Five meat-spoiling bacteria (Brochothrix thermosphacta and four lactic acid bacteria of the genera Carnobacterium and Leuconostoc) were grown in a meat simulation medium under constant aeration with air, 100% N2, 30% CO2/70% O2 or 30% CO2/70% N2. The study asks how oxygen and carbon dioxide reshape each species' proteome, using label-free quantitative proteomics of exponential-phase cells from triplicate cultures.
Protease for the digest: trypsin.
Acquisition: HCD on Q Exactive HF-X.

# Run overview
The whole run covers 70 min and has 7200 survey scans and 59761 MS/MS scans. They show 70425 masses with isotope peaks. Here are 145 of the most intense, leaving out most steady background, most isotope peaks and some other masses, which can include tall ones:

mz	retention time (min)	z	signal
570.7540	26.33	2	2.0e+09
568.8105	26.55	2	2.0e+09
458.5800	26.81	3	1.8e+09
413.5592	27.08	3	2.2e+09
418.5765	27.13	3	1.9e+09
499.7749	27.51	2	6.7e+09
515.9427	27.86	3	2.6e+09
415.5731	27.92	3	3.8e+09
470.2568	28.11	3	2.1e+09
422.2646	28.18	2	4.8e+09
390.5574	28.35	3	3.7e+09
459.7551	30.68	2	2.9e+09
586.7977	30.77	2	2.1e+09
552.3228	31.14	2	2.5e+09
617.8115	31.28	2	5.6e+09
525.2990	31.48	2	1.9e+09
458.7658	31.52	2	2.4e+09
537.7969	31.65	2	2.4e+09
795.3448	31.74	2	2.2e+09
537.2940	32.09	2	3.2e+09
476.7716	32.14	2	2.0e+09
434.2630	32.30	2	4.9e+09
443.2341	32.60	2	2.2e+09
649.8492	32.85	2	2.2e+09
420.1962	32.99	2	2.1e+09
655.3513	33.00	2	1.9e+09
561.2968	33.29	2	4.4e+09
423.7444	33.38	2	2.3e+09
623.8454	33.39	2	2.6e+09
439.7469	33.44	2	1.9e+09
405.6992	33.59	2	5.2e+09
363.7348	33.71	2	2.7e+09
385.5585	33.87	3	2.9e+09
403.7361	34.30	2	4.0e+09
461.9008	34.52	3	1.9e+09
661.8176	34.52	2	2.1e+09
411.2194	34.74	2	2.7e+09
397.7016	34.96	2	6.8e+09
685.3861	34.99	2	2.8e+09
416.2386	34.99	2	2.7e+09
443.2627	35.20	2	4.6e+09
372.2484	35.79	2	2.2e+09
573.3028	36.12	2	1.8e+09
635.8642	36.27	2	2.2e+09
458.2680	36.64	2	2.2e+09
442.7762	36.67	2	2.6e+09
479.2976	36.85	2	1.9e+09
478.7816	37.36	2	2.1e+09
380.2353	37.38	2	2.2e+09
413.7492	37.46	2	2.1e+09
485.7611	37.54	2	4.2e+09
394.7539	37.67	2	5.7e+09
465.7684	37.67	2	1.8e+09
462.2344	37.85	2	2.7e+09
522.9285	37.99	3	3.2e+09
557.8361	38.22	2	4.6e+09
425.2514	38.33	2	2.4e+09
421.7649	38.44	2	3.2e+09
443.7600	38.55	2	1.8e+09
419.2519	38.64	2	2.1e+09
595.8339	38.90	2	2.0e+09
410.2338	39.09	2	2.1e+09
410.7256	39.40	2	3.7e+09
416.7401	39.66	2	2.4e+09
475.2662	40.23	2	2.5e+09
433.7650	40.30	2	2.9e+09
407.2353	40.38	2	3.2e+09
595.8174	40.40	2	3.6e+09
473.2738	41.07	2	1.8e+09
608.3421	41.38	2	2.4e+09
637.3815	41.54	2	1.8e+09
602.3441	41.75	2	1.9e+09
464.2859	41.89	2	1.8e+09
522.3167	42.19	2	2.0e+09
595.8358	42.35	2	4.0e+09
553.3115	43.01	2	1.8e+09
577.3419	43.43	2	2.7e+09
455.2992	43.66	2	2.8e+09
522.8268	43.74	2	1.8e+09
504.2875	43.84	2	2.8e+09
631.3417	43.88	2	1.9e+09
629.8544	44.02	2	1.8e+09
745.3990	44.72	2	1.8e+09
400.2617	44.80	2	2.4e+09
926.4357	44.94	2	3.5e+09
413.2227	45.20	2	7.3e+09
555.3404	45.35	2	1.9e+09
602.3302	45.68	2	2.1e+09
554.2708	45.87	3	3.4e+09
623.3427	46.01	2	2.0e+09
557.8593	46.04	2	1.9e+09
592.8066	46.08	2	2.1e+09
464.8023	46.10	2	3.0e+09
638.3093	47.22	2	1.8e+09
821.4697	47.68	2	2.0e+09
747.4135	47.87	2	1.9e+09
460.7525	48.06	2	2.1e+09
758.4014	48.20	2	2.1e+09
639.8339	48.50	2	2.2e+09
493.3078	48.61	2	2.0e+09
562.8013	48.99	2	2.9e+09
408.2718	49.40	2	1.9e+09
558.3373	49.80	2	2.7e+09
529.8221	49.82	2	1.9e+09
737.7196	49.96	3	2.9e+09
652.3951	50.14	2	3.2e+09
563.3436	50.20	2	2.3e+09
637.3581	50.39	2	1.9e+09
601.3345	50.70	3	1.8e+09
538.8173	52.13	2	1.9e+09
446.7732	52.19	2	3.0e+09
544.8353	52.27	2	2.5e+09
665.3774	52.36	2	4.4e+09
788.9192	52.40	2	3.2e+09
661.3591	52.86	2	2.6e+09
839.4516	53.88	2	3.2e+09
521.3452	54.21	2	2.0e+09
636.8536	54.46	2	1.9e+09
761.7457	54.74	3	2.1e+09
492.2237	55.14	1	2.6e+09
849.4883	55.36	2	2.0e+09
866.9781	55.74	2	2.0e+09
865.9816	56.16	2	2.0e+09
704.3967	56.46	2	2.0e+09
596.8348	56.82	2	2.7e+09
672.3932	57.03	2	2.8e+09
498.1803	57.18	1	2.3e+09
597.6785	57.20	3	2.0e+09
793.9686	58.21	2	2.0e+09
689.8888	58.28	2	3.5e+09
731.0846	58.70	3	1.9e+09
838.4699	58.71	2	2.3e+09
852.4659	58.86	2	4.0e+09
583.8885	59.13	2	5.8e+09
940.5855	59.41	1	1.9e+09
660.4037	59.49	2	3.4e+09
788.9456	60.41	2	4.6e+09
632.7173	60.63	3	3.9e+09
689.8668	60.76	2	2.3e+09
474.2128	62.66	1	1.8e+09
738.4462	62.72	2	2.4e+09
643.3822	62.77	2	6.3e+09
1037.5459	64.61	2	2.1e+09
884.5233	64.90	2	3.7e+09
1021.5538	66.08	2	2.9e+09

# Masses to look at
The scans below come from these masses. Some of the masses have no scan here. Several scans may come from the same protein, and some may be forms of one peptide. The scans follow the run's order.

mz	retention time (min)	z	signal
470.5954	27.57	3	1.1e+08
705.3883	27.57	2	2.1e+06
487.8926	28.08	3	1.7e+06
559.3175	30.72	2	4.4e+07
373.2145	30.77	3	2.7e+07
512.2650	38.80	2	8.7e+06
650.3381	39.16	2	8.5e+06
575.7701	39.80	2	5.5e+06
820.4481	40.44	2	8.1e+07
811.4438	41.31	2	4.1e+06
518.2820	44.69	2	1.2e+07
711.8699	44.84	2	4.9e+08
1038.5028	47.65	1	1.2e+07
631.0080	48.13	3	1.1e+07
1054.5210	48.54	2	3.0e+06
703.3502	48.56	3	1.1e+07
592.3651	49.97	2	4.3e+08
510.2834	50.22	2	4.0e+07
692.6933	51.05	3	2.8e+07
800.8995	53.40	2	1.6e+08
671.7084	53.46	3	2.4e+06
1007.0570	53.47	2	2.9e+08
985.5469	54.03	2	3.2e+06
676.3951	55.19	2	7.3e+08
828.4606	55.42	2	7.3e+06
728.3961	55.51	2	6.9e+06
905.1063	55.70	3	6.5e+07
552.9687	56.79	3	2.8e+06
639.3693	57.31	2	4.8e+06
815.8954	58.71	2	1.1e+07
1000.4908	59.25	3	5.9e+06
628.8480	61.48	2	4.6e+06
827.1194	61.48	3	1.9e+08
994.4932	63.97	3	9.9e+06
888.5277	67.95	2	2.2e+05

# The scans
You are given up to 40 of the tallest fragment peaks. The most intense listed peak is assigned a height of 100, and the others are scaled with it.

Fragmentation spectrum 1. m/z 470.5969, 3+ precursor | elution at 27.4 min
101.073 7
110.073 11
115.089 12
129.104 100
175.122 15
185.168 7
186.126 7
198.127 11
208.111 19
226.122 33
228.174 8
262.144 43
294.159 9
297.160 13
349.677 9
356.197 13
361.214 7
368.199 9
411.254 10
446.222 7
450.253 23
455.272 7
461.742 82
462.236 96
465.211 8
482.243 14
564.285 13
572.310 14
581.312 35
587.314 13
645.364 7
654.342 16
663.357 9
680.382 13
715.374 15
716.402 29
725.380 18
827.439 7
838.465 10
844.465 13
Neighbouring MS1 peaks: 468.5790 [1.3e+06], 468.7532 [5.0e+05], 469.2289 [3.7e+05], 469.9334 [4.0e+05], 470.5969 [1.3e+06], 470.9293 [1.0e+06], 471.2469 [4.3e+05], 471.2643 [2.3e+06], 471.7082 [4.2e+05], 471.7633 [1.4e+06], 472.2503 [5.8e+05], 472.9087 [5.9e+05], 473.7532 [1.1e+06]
Likeliest peptide: AGKDTVLANEHVR - probable, 90%
From: Peptide ABC transporter substrate-binding protein (oppA, A0A1D2KMJ9)
Fragment ions: {"101.073": "a2", "110.073": "imm(H)", "175.122": "y1", "411.254": "y3", "572.310": "b6", "654.342": "y5", "725.380": "y6", "838.465": "y7"}

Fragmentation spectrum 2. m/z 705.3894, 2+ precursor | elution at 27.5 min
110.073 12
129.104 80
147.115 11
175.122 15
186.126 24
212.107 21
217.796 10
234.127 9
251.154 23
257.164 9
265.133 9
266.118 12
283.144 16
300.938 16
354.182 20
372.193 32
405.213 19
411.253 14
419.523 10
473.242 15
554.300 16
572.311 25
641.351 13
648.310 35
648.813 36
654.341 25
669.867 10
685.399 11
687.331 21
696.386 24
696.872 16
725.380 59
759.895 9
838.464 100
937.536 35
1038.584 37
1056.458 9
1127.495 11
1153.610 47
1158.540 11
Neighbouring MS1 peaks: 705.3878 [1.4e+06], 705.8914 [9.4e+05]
Same neutral mass as scan 1, in a different charge state and at about the same time. Recurring here: scan 1's b6, y1, y3, y5, y6 and y7.
Likeliest peptide: AGKDTVLANEHVR - confident, 99%
From: Peptide ABC transporter substrate-binding protein (oppA, A0A1D2KMJ9)
Fragment ions: {"110.073": "imm(H)", "175.122": "y1", "186.126": "int. GK", "257.164": "b3", "354.182": "b4-H2O", "372.193": "b4", "411.253": "y3", "473.242": "b5", "554.300": "b6-H2O", "572.311": "b6", "654.341": "y5", "669.867": "y12 2+", "685.399": "b7", "696.386": "precursor-H2O 2+", "696.872": "precursor-NH3 2+", "725.380": "y6", "838.464": "y7", "937.536": "y8", "1038.584": "y9", "1153.610": "y10"}

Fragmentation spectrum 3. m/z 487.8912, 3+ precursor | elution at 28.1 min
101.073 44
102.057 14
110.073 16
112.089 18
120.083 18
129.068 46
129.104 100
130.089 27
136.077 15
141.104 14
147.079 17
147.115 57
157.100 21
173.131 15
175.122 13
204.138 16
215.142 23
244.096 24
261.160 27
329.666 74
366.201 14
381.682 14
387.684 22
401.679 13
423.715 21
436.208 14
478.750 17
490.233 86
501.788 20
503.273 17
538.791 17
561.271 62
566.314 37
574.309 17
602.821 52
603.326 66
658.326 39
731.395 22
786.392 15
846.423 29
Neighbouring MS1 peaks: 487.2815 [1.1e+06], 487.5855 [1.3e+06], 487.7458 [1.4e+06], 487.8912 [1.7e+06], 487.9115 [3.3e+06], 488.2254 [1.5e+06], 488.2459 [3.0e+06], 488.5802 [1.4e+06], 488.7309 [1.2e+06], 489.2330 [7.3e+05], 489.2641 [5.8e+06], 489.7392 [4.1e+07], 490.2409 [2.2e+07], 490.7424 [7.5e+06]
Likeliest peptide: SSSQYMKDQMEK - possible, 60%; else none of these - possible, 40%
From: Peptide ABC transporter substrate-binding protein (oppA, A0A1D2KMJ9), if the peptide is right
Fragment ions: {"130.089": "y1-NH3", "136.077": "imm(Y)", "147.079": "a2", "147.115": "y1", "244.096": "b3-H2O"}

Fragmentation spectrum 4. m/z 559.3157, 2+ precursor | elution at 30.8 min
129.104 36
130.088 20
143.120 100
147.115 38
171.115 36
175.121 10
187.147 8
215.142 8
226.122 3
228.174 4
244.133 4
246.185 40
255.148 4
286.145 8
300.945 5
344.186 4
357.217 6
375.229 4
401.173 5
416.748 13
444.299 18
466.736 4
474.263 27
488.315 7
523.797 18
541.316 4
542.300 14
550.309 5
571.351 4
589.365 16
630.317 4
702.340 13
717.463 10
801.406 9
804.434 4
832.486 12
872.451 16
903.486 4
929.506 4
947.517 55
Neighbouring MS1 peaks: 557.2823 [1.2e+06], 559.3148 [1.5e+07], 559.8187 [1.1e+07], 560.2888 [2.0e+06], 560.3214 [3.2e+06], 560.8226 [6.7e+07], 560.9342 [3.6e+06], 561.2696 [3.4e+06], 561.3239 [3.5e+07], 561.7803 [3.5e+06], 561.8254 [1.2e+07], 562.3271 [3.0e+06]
Likeliest peptide: AVDDKTLEVK - confident, 99%
From: Peptide ABC transporter substrate-binding protein (oppA, A0A1D2KMJ9)
Fragment ions: {"129.104": "y1-H2O", "130.088": "y1-NH3", "143.120": "a2", "147.115": "y1", "171.115": "b2", "187.147": "int. TL-CO", "215.142": "int. TL", "228.174": "y2-H2O", "244.133": "int. DK", "246.185": "y2", "286.145": "b3", "344.186": "int. TLE", "357.217": "y3-H2O", "375.229": "y3", "401.173": "b4", "416.748": "y7 2+", "474.263": "y8 2+", "488.315": "y4", "523.797": "y9 2+", "550.309": "precursor-H2O 2+", "571.351": "y5-H2O", "589.365": "y5", "630.317": "b6", "717.463": "y6", "832.486": "y7", "872.451": "b8", "929.506": "y8-H2O", "947.517": "y8"}

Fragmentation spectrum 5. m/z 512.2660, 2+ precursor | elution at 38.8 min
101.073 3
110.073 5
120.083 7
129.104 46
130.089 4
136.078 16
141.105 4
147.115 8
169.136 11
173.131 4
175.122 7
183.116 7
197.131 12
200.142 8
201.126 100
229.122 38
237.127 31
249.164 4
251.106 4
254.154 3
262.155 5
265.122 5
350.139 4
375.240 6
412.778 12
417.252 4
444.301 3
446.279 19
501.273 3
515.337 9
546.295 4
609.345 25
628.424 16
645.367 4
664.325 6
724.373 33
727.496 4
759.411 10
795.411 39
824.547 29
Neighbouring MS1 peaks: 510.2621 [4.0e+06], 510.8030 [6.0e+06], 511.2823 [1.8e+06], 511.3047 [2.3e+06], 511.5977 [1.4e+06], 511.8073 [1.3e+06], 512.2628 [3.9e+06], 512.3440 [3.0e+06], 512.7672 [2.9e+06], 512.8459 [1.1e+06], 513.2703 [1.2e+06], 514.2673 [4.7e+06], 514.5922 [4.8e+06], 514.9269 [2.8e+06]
Likeliest peptide: TYNVEAAQK - probable, 90%
From: Peptide ABC transporter substrate-binding protein (oppA, A0A1D2KMJ9)
Fragment ions: {"101.073": "imm(Q)", "129.104": "y1-H2O", "130.089": "y1-NH3", "136.078": "imm(Y)", "147.115": "y1", "237.127": "a2", "265.122": "b2", "417.252": "y4", "546.295": "y5", "645.367": "y6", "759.411": "y7"}

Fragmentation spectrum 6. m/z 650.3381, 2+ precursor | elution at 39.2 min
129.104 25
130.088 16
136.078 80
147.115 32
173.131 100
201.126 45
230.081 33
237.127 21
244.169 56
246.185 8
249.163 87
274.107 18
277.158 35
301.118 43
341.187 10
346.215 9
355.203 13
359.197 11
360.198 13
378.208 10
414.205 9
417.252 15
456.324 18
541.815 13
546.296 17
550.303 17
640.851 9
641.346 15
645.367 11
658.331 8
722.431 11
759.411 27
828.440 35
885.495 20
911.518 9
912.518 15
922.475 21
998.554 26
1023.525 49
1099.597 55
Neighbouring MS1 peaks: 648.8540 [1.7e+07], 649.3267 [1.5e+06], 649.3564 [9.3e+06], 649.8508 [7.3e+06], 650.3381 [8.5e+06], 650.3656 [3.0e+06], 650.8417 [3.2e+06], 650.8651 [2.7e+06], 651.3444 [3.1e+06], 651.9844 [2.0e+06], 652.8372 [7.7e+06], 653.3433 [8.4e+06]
Against scan 5, the neutral mass is about 276.14 Da heavier. The peaks in common include that scan's y1, y4, y5, y6 and y7.
Likeliest peptide: YLTYNVEAAQK - probable, 90%
From: Peptide ABC transporter substrate-binding protein (oppA, A0A1D2KMJ9)
Fragment ions: {"129.104": "y1-H2O", "130.088": "y1-NH3", "136.078": "imm(Y)", "147.115": "y1", "249.163": "a2", "277.158": "b2", "346.215": "y3", "360.198": "b3-H2O", "378.208": "b3", "417.252": "y4", "546.296": "y5", "645.367": "y6", "759.411": "y7", "922.475": "y8", "1023.525": "y9"}
Likely interfering peptide: DNAIYHEPLVK (2+), giving b2 230.081, y2 246.185, b3 301.118, b4 414.205, y4 456.324, y6 722.431, y7 885.495

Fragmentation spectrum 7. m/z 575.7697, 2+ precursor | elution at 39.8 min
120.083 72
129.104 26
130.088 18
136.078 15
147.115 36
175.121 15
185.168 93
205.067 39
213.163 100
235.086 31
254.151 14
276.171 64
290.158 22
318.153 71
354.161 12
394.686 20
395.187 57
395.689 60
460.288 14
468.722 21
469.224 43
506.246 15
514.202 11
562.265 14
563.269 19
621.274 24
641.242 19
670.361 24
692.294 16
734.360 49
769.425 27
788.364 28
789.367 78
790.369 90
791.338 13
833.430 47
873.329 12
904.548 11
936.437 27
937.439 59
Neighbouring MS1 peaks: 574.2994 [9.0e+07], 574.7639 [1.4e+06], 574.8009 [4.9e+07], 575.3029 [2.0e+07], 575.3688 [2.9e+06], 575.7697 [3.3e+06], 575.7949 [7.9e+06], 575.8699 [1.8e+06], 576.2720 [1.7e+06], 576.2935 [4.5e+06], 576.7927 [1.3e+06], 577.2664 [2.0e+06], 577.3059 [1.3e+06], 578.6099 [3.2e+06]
Likeliest peptide: HN(-nh3)FGSDYSLK - unlikely, 35%; else none of these - likely, 65%
From: Peptide ABC transporter substrate-binding protein (oppA, A0A1D2KMJ9), if the peptide is right
Fragment ions: {"120.083": "imm(F)", "130.088": "y1-NH3", "136.078": "imm(Y)", "147.115": "y1", "235.086": "b2", "354.161": "a3", "641.242": "b6", "873.329": "b8-H2O"}

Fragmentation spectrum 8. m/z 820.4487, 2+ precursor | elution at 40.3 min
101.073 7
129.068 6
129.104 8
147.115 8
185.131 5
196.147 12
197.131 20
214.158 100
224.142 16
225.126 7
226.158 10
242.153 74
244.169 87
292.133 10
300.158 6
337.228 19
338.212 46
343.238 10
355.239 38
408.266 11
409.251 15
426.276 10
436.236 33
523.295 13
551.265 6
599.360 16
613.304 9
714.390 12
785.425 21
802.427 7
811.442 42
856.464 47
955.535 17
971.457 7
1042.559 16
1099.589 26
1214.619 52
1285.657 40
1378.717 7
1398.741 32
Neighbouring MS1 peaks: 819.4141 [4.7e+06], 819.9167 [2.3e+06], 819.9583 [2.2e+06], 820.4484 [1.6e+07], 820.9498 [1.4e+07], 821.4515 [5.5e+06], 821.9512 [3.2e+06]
Likeliest peptide: QILAN(deam)GSVAADQQVPK - confident, 99%
From: Peptide ABC transporter substrate-binding protein (oppA, A0A1D2KMJ9)
Fragment ions: {"101.073": "a1", "129.104": "y1-H2O", "147.115": "y1", "185.131": "int. LA", "197.131": "int. VP", "214.158": "a2", "224.142": "b2-H2O", "225.126": "b2-NH3", "226.158": "y2-H2O", "242.153": "b2", "244.169": "y2", "300.158": "int. LAN(deam)", "337.228": "b3-H2O", "338.212": "b3-NH3", "343.238": "y3", "355.239": "b3", "408.266": "b4-H2O", "409.251": "b4-NH3", "426.276": "b4", "523.295": "b5-H2O", "599.360": "y5", "714.390": "y6", "785.425": "y7", "811.442": "precursor-H2O 2+", "856.464": "y8", "955.535": "y9", "1042.559": "y10", "1099.589": "y11", "1214.619": "y12", "1285.657": "y13", "1378.717": "b14-H2O", "1398.741": "y14"}

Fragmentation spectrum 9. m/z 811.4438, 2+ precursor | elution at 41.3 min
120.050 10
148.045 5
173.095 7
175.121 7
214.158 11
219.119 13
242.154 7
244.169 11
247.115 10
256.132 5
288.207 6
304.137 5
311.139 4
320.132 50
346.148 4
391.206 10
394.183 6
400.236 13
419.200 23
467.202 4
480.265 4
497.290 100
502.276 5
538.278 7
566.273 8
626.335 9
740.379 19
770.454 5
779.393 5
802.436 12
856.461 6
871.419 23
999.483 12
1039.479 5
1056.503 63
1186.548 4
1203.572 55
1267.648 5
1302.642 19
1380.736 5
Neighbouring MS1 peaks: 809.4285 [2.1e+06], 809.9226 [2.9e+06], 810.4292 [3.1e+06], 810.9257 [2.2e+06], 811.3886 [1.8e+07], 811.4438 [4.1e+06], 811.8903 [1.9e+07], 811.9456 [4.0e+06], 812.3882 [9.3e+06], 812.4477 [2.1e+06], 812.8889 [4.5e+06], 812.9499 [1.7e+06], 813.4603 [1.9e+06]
Likeliest peptide: QILAN(-nh3)GSVAADQQVPK - unlikely, 30%; else none of these - likely, 70%
From: Peptide ABC transporter substrate-binding protein (oppA, A0A1D2KMJ9), if the peptide is right
Fragment ions: {"214.158": "a2", "242.154": "b2", "244.169": "y2", "802.436": "precursor-H2O 2+", "856.461": "y8", "1267.648": "y13", "1380.736": "y14"}

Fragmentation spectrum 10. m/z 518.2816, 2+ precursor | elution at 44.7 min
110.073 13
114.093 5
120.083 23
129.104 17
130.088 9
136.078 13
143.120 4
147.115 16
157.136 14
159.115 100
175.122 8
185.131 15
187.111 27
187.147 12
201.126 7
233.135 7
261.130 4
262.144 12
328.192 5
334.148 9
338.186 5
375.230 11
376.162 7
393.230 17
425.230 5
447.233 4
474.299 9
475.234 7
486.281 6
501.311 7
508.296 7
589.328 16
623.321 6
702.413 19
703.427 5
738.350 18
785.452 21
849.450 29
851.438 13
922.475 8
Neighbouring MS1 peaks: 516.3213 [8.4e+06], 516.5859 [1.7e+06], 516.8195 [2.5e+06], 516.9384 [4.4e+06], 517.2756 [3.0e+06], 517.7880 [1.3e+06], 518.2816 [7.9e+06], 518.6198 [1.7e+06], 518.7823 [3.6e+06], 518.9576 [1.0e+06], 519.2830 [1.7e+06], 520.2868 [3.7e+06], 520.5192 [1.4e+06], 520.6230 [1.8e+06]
Likeliest peptide: SVM(ox)IDVLDK - confident, 99%
From: tRNA (guanine-N(7)-)-methyltransferase (trmB, A0A1D2L712)
Fragment ions: {"129.104": "y1-H2O", "130.088": "y1-NH3", "147.115": "y1", "159.115": "a2", "187.111": "b2", "233.135": "int. M(ox)I-CO", "261.130": "int. M(ox)I", "262.144": "y2", "328.192": "int. IDV", "334.148": "b3", "375.230": "y3", "376.162": "int. M(ox)ID", "393.230": "y7-CH4SO 2+", "425.230": "y7 2+", "447.233": "b4", "474.299": "y4", "486.281": "precursor-CH4SO 2+", "589.328": "y5", "702.413": "y6", "785.452": "y7-CH4SO", "849.450": "y7"}

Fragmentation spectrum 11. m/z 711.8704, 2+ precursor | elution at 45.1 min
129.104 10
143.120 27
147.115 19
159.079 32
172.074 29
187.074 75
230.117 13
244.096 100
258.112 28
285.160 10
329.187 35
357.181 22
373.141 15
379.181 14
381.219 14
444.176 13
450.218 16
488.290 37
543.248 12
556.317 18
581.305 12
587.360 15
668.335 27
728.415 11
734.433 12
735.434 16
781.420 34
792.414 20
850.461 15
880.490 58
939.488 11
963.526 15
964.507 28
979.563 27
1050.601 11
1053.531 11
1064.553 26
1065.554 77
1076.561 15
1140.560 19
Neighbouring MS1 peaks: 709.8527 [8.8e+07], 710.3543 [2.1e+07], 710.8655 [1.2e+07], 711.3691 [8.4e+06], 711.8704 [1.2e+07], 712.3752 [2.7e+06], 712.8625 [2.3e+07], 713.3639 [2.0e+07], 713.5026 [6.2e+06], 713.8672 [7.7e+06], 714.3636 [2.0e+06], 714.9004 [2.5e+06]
Likeliest peptide: GEADAVVLSAEYAK - confident, 99%
From: Peptide ABC transporter substrate-binding protein (oppA, A0A1D2KMJ9)
Fragment ions: {"129.104": "y1-H2O", "147.115": "y1", "159.079": "a2", "187.074": "b2", "230.117": "a3", "258.112": "b3", "357.181": "int. ADAV", "373.141": "b4", "381.219": "y3", "444.176": "b5", "543.248": "b6", "581.305": "y5", "668.335": "y6", "781.420": "y7", "880.490": "y8", "979.563": "y9", "1050.601": "y10"}
Likely interfering peptide: GNISNFTQLAGM(ox)R (2+), giving b2 172.074, b3 285.160, y3 379.181, y4 450.218, y7 792.414, y8 939.488, y9 1053.531, y10 1140.560

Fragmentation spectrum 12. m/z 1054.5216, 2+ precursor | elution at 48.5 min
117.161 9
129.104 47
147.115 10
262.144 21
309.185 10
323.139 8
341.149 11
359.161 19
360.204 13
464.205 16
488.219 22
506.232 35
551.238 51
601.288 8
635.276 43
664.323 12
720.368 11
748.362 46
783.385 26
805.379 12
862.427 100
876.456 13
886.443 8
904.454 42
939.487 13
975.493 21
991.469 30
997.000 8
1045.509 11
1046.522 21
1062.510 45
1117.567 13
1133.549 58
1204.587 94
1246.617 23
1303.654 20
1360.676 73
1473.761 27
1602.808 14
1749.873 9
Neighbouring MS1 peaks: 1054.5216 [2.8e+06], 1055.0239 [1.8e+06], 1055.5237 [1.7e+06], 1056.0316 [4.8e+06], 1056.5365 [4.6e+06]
Likeliest peptide: DDKFELGVAAAEPTISSDDK - confident, 99%
From: Peptide ABC transporter substrate-binding protein (oppA, A0A1D2KMJ9)
Fragment ions: {"129.104": "y1-H2O", "147.115": "y1", "262.144": "y2", "341.149": "b3-H2O", "359.161": "b3", "464.205": "y4", "488.219": "b4-H2O", "506.232": "b4", "551.238": "y5", "601.288": "int. PTISSD", "635.276": "b5", "664.323": "y6", "720.368": "a6", "748.362": "b6", "805.379": "b7", "862.427": "y8", "876.456": "a8", "886.443": "b8-H2O", "904.454": "b8", "939.487": "y18 2+", "975.493": "b9", "991.469": "y9", "997.000": "y19 2+", "1045.509": "precursor-H2O 2+", "1046.522": "b10", "1062.510": "y10", "1117.567": "b11", "1133.549": "y11", "1204.587": "y12", "1246.617": "b12", "1303.654": "y13", "1360.676": "y14", "1473.761": "y15", "1602.808": "y16", "1749.873": "y17"}

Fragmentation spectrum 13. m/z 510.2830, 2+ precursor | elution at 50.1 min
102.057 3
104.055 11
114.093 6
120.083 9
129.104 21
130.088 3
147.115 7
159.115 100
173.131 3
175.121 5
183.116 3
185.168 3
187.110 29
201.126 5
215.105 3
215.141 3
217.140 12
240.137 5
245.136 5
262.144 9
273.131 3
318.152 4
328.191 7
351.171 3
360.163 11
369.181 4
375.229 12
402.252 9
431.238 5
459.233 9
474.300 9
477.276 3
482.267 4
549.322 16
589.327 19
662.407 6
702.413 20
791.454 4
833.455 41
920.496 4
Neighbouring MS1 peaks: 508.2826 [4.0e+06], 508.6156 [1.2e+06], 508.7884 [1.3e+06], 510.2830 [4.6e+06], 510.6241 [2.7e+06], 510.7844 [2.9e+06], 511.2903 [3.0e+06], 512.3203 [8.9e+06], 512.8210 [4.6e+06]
Compared with scan 10, the neutral mass is about 16.00 Da lighter. Shared peaks include scan 10's b2, y1, y2, y3, y4, y5 and y6. Shifted by that mass: scan 10's b3 to 318.152, b4 to 431.238, y7 to 833.455.
Likeliest peptide: SVMIDVLDK - confident, 99%
From: tRNA (guanine-N(7)-)-methyltransferase (trmB, A0A1D2L712)
Fragment ions: {"104.055": "imm(M)", "129.104": "y1-H2O", "130.088": "y1-NH3", "147.115": "y1", "159.115": "a2", "187.110": "b2", "215.105": "int. DV", "217.140": "int. MI-CO", "245.136": "int. MI", "262.144": "y2", "318.152": "b3", "328.191": "int. IDV", "360.163": "int. MID", "375.229": "y3", "431.238": "b4", "459.233": "int. VMID", "474.300": "y4", "589.327": "y5", "702.413": "y6", "833.455": "y7"}

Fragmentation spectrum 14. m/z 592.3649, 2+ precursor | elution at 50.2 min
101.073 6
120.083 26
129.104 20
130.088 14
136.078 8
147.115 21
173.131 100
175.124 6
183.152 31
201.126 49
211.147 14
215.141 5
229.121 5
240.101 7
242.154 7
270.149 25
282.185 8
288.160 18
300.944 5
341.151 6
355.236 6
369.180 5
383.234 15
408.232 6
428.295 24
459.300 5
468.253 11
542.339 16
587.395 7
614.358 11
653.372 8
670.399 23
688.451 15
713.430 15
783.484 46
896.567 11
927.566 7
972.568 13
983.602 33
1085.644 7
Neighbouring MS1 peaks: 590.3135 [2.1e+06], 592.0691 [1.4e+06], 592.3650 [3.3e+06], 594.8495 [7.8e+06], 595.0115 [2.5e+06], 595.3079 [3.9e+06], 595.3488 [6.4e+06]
Likeliest peptide: SLSILQNPAIK - confident, 99%
From: Peptide ABC transporter substrate-binding protein (oppA, A0A1D2KMJ9)
Fragment ions: {"101.073": "imm(Q)", "129.104": "y1-H2O", "130.088": "y1-NH3", "147.115": "y1", "173.131": "a2", "201.126": "b2", "242.154": "int. LQ", "270.149": "b3-H2O", "282.185": "int. PAI", "288.160": "b3", "355.236": "int. ILQ", "383.234": "b4-H2O", "428.295": "y4", "542.339": "y5", "653.372": "y6-NH3", "670.399": "y6", "783.484": "y7", "896.567": "y8", "983.602": "y9"}

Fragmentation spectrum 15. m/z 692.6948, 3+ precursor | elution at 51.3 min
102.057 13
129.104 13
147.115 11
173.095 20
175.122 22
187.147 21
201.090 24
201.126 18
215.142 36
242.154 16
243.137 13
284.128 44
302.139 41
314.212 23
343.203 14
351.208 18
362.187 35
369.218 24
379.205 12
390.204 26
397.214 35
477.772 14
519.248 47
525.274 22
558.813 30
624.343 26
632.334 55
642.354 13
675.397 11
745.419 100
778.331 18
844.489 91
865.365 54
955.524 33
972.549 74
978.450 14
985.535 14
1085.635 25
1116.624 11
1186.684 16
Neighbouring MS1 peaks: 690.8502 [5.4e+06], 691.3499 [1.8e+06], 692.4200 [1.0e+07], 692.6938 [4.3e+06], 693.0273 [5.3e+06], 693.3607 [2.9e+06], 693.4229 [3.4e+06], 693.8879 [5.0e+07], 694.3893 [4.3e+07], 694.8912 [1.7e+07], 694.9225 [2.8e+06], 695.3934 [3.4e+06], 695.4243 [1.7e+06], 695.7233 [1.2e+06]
Likeliest peptide: EIGDKVTIELLSDDTDNAK - probable, 90%
From: Peptide ABC transporter substrate-binding protein (oppA, A0A1D2KMJ9)
Fragment ions: {"102.057": "a1", "129.104": "y1-H2O", "147.115": "y1", "201.126": "y2-NH3", "215.142": "a2", "243.137": "b2", "314.212": "int. VTI", "343.203": "int. DKV", "525.274": "b5-H2O", "624.343": "b6-H2O", "642.354": "b6", "778.331": "y7", "865.365": "y8", "978.450": "y9", "985.535": "b9"}

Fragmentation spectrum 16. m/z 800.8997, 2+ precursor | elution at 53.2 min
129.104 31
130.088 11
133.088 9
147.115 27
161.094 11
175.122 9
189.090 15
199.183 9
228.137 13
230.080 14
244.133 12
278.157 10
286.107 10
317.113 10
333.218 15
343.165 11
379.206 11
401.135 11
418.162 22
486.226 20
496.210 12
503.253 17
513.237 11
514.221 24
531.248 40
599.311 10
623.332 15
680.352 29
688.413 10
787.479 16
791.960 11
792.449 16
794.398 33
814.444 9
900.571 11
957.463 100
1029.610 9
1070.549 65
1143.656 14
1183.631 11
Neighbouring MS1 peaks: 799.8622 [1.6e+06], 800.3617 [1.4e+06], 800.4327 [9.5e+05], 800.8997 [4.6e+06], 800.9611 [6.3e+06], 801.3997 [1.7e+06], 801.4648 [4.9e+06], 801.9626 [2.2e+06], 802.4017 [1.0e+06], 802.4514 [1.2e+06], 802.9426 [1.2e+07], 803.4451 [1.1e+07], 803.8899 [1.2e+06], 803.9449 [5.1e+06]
Likeliest peptide: TSDNLIYNGPFTMK - confident, 99%
From: Peptide ABC transporter substrate-binding protein (oppA, A0A1D2KMJ9)
Fragment ions: {"129.104": "y1-H2O", "130.088": "y1-NH3", "147.115": "y1", "161.094": "a2", "189.090": "b2", "228.137": "int. NL", "230.080": "int. DN", "278.157": "y2", "286.107": "b3-H2O", "317.113": "int. SDN", "343.165": "int. DNL", "379.206": "y3", "401.135": "b4-NH3", "418.162": "b4", "503.253": "a5", "513.237": "b5-H2O", "514.221": "b5-NH3", "531.248": "b5", "623.332": "y5", "680.352": "y6", "794.398": "y7", "957.463": "y8", "1070.549": "y9", "1183.631": "y10"}
Likely interfering peptide: KDTLNEIVQNLSVK (2+), giving b2 244.133, y3 333.218, y6 688.413, y7 787.479, b7 814.444, y9 1029.610, y10 1143.656

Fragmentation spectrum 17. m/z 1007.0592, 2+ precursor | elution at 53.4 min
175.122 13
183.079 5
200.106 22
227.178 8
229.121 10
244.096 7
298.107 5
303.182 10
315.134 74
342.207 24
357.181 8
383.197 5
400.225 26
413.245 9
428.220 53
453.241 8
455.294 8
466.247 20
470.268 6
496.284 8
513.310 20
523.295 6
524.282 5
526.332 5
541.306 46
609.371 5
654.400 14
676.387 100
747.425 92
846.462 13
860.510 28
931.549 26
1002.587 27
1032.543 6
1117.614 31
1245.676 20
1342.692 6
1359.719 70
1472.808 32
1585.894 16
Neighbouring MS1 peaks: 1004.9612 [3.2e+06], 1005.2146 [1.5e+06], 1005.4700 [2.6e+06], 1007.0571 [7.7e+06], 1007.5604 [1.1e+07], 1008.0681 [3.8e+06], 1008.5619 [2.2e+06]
Likeliest peptide: AQDILINQDAAIAPIYQR - confident, 99%
From: Peptide ABC transporter substrate-binding protein (oppA, A0A1D2KMJ9)
Fragment ions: {"175.122": "y1", "183.079": "b2-NH3", "200.106": "b2", "227.178": "int. IL", "229.121": "int. DI", "244.096": "int. QD", "298.107": "b3-NH3", "303.182": "y2", "315.134": "b3", "342.207": "int. DIL", "357.181": "int. QDI", "400.225": "a4", "428.220": "b4", "455.294": "int. DILI", "466.247": "y3", "470.268": "int. QDIL", "513.310": "a5", "523.295": "b5-H2O", "524.282": "b5-NH3", "541.306": "b5", "676.387": "y5", "747.425": "y6", "860.510": "y7", "931.549": "y8", "1002.587": "y9", "1117.614": "y10", "1245.676": "y11", "1342.692": "y12-NH3", "1359.719": "y12", "1472.808": "y13", "1585.894": "y14"}

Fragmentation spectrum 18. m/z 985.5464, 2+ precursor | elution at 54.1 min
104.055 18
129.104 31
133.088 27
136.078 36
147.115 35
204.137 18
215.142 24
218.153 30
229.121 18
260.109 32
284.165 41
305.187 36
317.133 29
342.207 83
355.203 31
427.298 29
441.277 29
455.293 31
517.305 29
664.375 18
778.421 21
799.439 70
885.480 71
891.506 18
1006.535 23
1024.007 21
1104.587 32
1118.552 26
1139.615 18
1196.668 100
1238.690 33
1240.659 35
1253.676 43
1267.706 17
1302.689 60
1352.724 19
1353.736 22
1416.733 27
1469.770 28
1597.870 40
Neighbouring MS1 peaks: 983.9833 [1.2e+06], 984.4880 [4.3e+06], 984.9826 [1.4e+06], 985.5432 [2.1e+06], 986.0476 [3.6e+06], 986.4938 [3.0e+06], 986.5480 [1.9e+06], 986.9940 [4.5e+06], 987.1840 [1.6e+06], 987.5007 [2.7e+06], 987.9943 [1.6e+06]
Likeliest peptide: LTSAPFLTSYKDVLETGK - probable, 90%
From: tRNA (guanine-N(7)-)-methyltransferase (trmB, A0A1D2L712)
Fragment ions: {"129.104": "y1-H2O", "136.078": "imm(Y)", "147.115": "y1", "204.137": "y2", "215.142": "b2", "284.165": "b3-H2O", "305.187": "y3", "342.207": "int. VLE", "355.203": "b4-H2O", "799.439": "y14 2+", "1139.615": "y10", "1240.659": "y11", "1353.736": "y12", "1597.870": "y14"}
Likely interfering peptide: MQGWSDAPLTPEGLENVK (2+), giving b2 260.109, b3 317.133, y8 885.480, y11 1196.668, y12 1267.706, y14 1469.770

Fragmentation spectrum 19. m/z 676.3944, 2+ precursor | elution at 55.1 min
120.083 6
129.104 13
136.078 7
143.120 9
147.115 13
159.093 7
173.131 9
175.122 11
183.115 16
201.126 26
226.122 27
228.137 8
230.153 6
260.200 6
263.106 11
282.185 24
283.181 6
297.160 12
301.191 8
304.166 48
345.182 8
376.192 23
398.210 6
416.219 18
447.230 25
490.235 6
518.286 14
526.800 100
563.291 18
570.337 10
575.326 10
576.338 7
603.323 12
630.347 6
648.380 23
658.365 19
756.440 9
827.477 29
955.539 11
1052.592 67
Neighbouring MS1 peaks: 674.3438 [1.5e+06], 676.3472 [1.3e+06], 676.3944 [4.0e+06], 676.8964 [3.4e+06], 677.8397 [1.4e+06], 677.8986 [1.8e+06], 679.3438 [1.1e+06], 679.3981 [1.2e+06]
Likeliest peptide: ISVPQASVFYLK - confident, 99%
From: Peptide ABC transporter substrate-binding protein (oppA, A0A1D2KMJ9)
Fragment ions: {"120.083": "imm(F)", "129.104": "y1-H2O", "136.078": "imm(Y)", "147.115": "y1", "173.131": "a2", "183.115": "b2-H2O", "201.126": "b2", "226.122": "int. PQ", "260.200": "y2", "282.185": "b3-H2O", "297.160": "int. PQA", "518.286": "y9-NH3 2+", "526.800": "y9 2+", "570.337": "y4", "576.338": "y10 2+", "756.440": "y6", "827.477": "y7", "955.539": "y8", "1052.592": "y9"}

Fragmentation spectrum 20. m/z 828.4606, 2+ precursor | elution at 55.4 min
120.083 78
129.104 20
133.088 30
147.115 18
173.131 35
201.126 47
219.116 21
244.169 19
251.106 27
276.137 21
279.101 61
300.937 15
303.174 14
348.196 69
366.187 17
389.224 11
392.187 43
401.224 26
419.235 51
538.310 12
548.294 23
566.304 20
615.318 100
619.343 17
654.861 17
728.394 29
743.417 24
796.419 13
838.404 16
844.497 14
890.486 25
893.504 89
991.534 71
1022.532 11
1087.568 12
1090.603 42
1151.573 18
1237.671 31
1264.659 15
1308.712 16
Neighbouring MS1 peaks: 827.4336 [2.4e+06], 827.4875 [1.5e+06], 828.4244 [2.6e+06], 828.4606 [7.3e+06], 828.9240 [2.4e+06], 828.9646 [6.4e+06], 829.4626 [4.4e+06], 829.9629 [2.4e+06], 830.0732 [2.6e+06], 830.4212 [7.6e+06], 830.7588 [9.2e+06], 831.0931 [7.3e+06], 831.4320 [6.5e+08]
Likeliest peptide: SLFAFVTFKPQNEK - probable, 90%
From: Peptide ABC transporter substrate-binding protein (oppA, A0A1D2KMJ9)
Fragment ions: {"120.083": "imm(F)", "129.104": "y1-H2O", "147.115": "y1", "173.131": "a2", "201.126": "b2", "219.116": "int. FA", "348.196": "b3", "366.187": "int. FAF", "401.224": "b4-H2O", "419.235": "b4", "538.310": "a5", "548.294": "b5-H2O", "566.304": "b5", "615.318": "y5", "619.343": "y10 2+", "654.861": "y11 2+", "728.394": "y12 2+", "743.417": "y6", "890.486": "y7", "991.534": "y8", "1090.603": "y9", "1237.671": "y10", "1308.712": "y11"}
Likely interfering peptide: DYIIEAIHYM(ox)FPK (2+), giving y2 244.169, b2 279.101, b3 392.187, y6 838.404, y8 1022.532, y9 1151.573, y10 1264.659

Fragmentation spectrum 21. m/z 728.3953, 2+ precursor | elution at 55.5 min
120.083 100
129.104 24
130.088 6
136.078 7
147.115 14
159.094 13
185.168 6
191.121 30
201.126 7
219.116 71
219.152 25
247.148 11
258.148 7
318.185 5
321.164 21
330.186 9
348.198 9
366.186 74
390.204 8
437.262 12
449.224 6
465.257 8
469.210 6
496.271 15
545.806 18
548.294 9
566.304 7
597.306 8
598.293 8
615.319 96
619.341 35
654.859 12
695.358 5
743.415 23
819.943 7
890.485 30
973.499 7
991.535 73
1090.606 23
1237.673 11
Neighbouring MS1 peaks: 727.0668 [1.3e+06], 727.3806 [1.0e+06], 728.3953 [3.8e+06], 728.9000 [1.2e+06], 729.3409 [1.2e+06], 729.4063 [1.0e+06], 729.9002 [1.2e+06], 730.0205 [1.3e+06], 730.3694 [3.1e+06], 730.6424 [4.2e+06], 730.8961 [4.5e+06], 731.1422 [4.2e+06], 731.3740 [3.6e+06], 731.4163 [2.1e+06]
Relative to scan 20, this peptide measures about 200.13 Da lighter. The peaks in common include scan 20's y5, y6, y7, y8, y9, y10, y10 2+ and y11 2+.
Likeliest peptide: FAFVTFKPQNEK - confident, 99%
From: Peptide ABC transporter substrate-binding protein (oppA, A0A1D2KMJ9)
Fragment ions: {"120.083": "imm(F)", "129.104": "y1-H2O", "130.088": "y1-NH3", "147.115": "y1", "191.121": "a2", "201.126": "int. VT", "219.116": "b2", "219.152": "int. FV-CO", "247.148": "int. FV", "258.148": "y2-H2O", "318.185": "int. AFV", "330.186": "int. FVT-H2O", "348.198": "int. FVT", "366.186": "b3", "390.204": "y3", "437.262": "a4", "465.257": "b4", "469.210": "int. PQNE", "496.271": "y8 2+", "545.806": "y9 2+", "548.294": "b5-H2O", "566.304": "b5", "597.306": "y5-H2O", "598.293": "y5-NH3", "615.319": "y5", "619.341": "y10 2+", "654.859": "y11 2+", "743.415": "y6", "890.485": "y7", "991.535": "y8", "1090.606": "y9", "1237.673": "y10"}

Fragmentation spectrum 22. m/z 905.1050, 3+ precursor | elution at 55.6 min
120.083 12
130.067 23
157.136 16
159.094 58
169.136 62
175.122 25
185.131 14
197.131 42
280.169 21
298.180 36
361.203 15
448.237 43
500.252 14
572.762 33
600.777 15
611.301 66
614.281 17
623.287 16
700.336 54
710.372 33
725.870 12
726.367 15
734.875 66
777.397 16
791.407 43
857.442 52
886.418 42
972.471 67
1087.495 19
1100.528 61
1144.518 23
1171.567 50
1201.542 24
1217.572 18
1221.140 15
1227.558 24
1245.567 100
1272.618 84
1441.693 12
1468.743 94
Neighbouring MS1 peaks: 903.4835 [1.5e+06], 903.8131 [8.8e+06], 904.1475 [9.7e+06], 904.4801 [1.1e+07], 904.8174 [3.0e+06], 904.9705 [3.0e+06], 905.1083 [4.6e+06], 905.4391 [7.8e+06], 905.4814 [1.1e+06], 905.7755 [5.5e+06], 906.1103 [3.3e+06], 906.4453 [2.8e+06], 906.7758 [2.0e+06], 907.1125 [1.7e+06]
Likeliest peptide: IRDDAEWSNGTPVTAQDFVYSWR - confident, 99%
From: Peptide ABC transporter substrate-binding protein (oppA, A0A1D2KMJ9)
Fragment ions: {"120.083": "imm(F)", "159.094": "imm(W)", "169.136": "int. PV-CO", "175.122": "y1", "197.131": "int. PV", "280.169": "int. TPV-H2O", "298.180": "int. TPV", "361.203": "y2", "448.237": "y3", "500.252": "b4", "572.762": "b10 2+", "611.301": "y4", "614.281": "b11-H2O 2+", "623.287": "b11 2+", "700.336": "b6", "710.372": "y5", "725.870": "y12-H2O 2+", "726.367": "y12-NH3 2+", "734.875": "y12 2+", "857.442": "y6", "886.418": "b7", "972.471": "y7", "1087.495": "b9", "1100.528": "y8", "1144.518": "b10", "1171.567": "y9", "1217.572": "a11", "1227.558": "b11-H2O", "1245.567": "b11", "1272.618": "y10", "1441.693": "b13", "1468.743": "y12"}

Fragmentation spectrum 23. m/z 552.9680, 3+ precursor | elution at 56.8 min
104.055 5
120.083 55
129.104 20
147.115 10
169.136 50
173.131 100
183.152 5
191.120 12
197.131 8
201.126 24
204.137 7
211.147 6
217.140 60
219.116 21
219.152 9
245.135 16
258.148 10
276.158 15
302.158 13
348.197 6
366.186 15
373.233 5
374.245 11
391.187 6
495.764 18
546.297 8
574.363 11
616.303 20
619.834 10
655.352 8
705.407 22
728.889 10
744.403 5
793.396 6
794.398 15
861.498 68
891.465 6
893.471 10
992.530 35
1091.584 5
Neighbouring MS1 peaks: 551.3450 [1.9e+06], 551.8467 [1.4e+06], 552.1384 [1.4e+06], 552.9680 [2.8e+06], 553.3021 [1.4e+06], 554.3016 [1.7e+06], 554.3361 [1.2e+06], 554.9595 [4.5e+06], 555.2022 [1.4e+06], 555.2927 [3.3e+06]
Relative to scan 20, the neutral mass is about 0.98 Da heavier. The peaks in common include that scan's b2, b3 and y1. Shifted by that mass: scan 20's y5 to 616.303, y6 to 744.403, y7 to 891.465, y8 to 992.530, y9 to 1091.584.
Likeliest peptide: SLFAFVTFKPQN(deam)EK - confident, 98%
From: Peptide ABC transporter substrate-binding protein (oppA, A0A1D2KMJ9)
Fragment ions: {"120.083": "imm(F)", "129.104": "y1-H2O", "147.115": "y1", "173.131": "a2", "201.126": "b2", "258.148": "y2-H2O", "276.158": "y2", "348.197": "b3", "366.186": "int. FAF", "391.187": "y3", "546.297": "y9 2+", "616.303": "y5", "619.834": "y10 2+", "655.352": "y11 2+", "728.889": "y12 2+", "744.403": "y6", "891.465": "y7", "992.530": "y8", "1091.584": "y9"}

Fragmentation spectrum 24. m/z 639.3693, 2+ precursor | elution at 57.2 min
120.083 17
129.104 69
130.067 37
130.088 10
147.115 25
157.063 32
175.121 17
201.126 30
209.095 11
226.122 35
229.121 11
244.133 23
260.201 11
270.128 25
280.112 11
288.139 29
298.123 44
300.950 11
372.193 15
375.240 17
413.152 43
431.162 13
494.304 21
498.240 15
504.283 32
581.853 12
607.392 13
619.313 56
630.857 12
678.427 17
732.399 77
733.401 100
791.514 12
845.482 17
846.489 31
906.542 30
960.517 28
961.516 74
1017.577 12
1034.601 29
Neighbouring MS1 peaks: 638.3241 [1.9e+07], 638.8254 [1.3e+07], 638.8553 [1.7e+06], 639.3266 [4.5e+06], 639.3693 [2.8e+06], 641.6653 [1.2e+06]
Likeliest peptide: ATDNGVLILFSK - likely, 80%; else FNKRLQTTGGR - unlikely, 5%
More than one peptide fits the precursor and some of the fragments.
From: TPM domain-containing protein (BTBSAS_190034, A0A1D2K643), if the peptide is right
Fragment ions under the best match: {"120.083": "imm(F)", "130.088": "y1-NH3", "147.115": "y1", "494.304": "y4", "607.392": "y5", "630.857": "precursor-NH3 2+"}

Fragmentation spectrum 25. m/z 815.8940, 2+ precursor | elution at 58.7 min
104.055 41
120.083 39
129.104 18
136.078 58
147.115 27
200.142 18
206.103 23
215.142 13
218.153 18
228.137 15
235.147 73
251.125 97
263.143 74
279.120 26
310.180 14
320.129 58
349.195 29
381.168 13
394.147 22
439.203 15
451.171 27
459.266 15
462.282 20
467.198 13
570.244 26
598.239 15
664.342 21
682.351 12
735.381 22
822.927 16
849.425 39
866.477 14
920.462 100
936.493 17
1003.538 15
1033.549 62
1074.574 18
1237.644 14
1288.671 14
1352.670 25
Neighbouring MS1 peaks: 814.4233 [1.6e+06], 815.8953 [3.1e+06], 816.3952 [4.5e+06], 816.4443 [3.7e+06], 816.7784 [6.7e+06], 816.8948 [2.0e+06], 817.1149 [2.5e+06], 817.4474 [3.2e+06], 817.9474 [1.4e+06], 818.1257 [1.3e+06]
Likeliest peptide: MFDGFIANASDIMAK - confident, 99%
From: Peptide ABC transporter substrate-binding protein (oppA, A0A1D2KMJ9)
Fragment ions: {"104.055": "imm(M)", "120.083": "imm(F)", "129.104": "y1-H2O", "147.115": "y1", "200.142": "y2-H2O", "218.153": "y2", "251.125": "a2", "279.120": "b2", "320.129": "int. FDG", "349.195": "y3", "394.147": "b3", "451.171": "b4", "462.282": "y4", "467.198": "int. FDGF", "570.244": "a5", "598.239": "b5", "664.342": "y6", "735.381": "y7", "849.425": "y8", "920.462": "y9", "1033.549": "y10", "1237.644": "y12", "1352.670": "y13"}

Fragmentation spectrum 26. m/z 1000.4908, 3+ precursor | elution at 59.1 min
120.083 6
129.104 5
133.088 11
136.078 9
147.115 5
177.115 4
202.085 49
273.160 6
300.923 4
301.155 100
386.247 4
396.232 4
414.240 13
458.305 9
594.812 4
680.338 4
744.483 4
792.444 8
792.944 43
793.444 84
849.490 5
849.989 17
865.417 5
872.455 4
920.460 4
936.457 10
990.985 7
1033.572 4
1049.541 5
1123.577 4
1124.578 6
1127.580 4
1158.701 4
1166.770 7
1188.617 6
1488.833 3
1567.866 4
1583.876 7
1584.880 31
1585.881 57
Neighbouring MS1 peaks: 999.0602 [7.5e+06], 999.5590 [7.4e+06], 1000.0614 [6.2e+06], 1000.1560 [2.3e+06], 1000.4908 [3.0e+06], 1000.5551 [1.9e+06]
Likeliest peptide: KAVNPATGSQYAYMFDGFIANASDIM(ox)AK isolated at M+2 - possible, 60%; else none of these - possible, 40%
From: Peptide ABC transporter substrate-binding protein (oppA, A0A1D2KMJ9), if the peptide is right
Fragment ions: {"120.083": "imm(F)", "129.104": "y1-H2O", "136.078": "imm(Y)", "147.115": "y1", "396.232": "b4-NH3", "594.812": "b12 2+", "680.338": "y6", "865.417": "y8", "872.455": "y9-CH4SO", "936.457": "y9", "1049.541": "y10", "1188.617": "b12"}

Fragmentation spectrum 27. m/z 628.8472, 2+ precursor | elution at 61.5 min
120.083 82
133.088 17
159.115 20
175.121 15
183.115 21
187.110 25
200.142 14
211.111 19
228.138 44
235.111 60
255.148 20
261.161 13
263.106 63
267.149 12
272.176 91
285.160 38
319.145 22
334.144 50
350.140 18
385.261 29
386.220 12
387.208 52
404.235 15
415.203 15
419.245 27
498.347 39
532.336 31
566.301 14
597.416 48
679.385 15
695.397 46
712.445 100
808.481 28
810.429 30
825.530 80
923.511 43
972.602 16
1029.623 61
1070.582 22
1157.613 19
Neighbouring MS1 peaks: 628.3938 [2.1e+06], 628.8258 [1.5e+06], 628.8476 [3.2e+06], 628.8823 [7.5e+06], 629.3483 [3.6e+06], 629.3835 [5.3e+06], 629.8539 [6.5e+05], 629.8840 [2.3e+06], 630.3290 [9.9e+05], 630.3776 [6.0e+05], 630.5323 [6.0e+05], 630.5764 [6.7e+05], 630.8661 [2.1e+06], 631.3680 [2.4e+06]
Likeliest peptide: VSFDLYLFPR - confident, 99%
From: DUF420 domain-containing protein (CNY62_03885, A0A1D2LN31)
Fragment ions: {"120.083": "imm(F)", "159.115": "a2", "175.121": "y1", "187.110": "b2", "255.148": "y2-NH3", "272.176": "y2", "350.140": "int. SFD", "419.245": "y3", "532.336": "y4", "695.397": "y5", "808.481": "y6", "923.511": "y7", "1070.582": "y8", "1157.613": "y9"}
Likely interfering peptide: LNGFIDVLIPR (2+), giving b2 228.138, b3 285.160, y3 385.261, y4 498.347, y5 597.416, y6 712.445, y7 825.530, y8 972.602, y9 1029.623

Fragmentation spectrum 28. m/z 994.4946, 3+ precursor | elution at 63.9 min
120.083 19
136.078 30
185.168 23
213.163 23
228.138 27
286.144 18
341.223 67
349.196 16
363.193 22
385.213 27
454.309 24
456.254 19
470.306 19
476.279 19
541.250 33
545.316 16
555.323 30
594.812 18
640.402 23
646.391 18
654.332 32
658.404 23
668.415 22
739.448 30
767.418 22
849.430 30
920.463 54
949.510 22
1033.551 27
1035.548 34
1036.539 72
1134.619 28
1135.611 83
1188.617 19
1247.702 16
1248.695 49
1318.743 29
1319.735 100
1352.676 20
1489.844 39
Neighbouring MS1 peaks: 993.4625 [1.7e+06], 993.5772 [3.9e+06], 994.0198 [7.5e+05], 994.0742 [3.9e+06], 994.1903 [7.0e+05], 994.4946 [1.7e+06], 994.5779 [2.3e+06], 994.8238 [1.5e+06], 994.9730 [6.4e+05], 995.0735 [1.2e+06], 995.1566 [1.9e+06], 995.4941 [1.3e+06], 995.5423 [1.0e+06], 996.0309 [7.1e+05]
Relative to scan 25, this peptide measures about 1350.69 Da heavier. Shared peaks include scan 25's y3, y8, y9, y10 and y13.
Likeliest peptide: KAVNPATGSQYAYMFDGFIANASDIMAK - possible, 60%; else none of these - possible, 40%
From: Peptide ABC transporter substrate-binding protein (oppA, A0A1D2KMJ9), if the peptide is right
Fragment ions: {"120.083": "imm(F)", "136.078": "imm(Y)", "349.196": "y3", "594.812": "b12 2+", "849.430": "y8", "920.463": "y9", "1033.551": "y10", "1188.617": "b12", "1352.676": "y13"}

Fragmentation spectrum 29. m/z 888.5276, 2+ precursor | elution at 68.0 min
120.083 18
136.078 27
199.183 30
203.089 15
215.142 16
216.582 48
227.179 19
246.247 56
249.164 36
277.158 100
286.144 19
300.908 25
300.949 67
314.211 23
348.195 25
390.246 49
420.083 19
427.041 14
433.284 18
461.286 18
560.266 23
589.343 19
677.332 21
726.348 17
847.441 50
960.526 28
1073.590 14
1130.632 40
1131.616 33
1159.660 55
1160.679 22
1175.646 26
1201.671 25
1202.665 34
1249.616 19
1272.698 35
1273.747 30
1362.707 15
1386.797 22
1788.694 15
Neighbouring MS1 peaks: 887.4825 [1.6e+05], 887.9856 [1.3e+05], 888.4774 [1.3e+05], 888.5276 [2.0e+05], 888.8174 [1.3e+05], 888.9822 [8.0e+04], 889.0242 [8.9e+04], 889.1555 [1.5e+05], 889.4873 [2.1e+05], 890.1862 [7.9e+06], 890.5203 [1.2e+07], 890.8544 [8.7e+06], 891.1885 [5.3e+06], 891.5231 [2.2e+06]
Likeliest peptide: YLILAAGLIGIDQWTK isolated at M+1 - confident, 99%
From: Lipoprotein signal peptidase (lspA, A0A2X0S0N5)
Fragment ions: {"136.078": "imm(Y)", "249.164": "a2", "277.158": "b2", "286.144": "int. GID", "390.246": "b3", "677.332": "y5", "847.441": "y7", "960.526": "y8", "1130.632": "y10", "1201.671": "y11", "1202.665": "y11 M+1", "1272.698": "y12"}

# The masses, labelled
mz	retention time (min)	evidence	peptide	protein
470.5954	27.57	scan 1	AGKDTVLANEHVR	oppA
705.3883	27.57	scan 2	AGKDTVLANEHVR	oppA
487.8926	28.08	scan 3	SSSQYMKDQMEK (uncertain)	oppA, if the peptide is right
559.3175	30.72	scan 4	AVDDKTLEVK	oppA
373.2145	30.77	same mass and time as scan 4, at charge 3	AVDDKTLEVK	oppA
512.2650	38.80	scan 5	TYNVEAAQK	oppA
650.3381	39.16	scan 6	YLTYNVEAAQK	oppA
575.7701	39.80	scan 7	HN(-nh3)FGSDYSLK (only a guess)	oppA, if the peptide is right
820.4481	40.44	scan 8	QILAN(deam)GSVAADQQVPK	oppA
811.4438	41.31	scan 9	QILAN(-nh3)GSVAADQQVPK (only a guess)	oppA, if the peptide is right
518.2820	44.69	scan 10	SVM(ox)IDVLDK	trmB
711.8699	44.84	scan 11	GEADAVVLSAEYAK	oppA
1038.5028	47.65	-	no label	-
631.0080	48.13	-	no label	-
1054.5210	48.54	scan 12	DDKFELGVAAAEPTISSDDK	oppA
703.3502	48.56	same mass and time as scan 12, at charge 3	DDKFELGVAAAEPTISSDDK	oppA
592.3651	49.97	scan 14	SLSILQNPAIK	oppA
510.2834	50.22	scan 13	SVMIDVLDK	trmB
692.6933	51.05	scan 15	EIGDKVTIELLSDDTDNAK	oppA
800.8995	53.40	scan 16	TSDNLIYNGPFTMK	oppA
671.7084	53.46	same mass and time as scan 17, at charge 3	AQDILINQDAAIAPIYQR	oppA
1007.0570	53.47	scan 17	AQDILINQDAAIAPIYQR	oppA
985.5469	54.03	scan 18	LTSAPFLTSYKDVLETGK	trmB
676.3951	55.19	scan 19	ISVPQASVFYLK	oppA
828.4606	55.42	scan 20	SLFAFVTFKPQNEK	oppA
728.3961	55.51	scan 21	FAFVTFKPQNEK	oppA
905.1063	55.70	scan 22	IRDDAEWSNGTPVTAQDFVYSWR	oppA
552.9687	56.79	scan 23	SLFAFVTFKPQN(deam)EK	oppA
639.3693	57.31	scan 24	ATDNGVLILFSK (uncertain)	TPM domain-containing protein (A0A1D2K643), if the peptide is right
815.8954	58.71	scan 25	MFDGFIANASDIMAK	oppA
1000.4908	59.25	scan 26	KAVNPATGSQYAYMFDGFIANASDIM(ox)AK isolated at M+2 (uncertain)	oppA, if the peptide is right
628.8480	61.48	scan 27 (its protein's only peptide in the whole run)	VSFDLYLFPR	DUF420 domain-containing protein (A0A1D2LN31) (rests on one peptide)
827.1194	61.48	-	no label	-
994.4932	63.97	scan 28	KAVNPATGSQYAYMFDGFIANASDIMAK (uncertain)	oppA, if the peptide is right
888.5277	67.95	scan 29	YLILAAGLIGIDQWTK isolated at M+1	lspA

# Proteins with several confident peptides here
- Scans 1, 2, 4, 5, 6, 8, 11, 12, 14, 15, 16, 17, 19, 20, 21, 22, 23 and 25: 16 peptides of Peptide ABC transporter substrate-binding protein (oppA, A0A1D2KMJ9). These scans cover residues 79-98, 104-126, 140-154, 165-174, 184-197, 209-222, 268-281, 290-301, 307-319, 334-349, 371-381, 389-407 and 507-535 of its 554 residues. Scans 3, 7, 9, 26 and 28 may belong here too.
- Scans 10, 13 and 18: 2 peptides of tRNA (guanine-N(7)-)-methyltransferase (trmB, A0A1D2L712). These scans cover residues 73-81 and 130-147 of its 212 residues.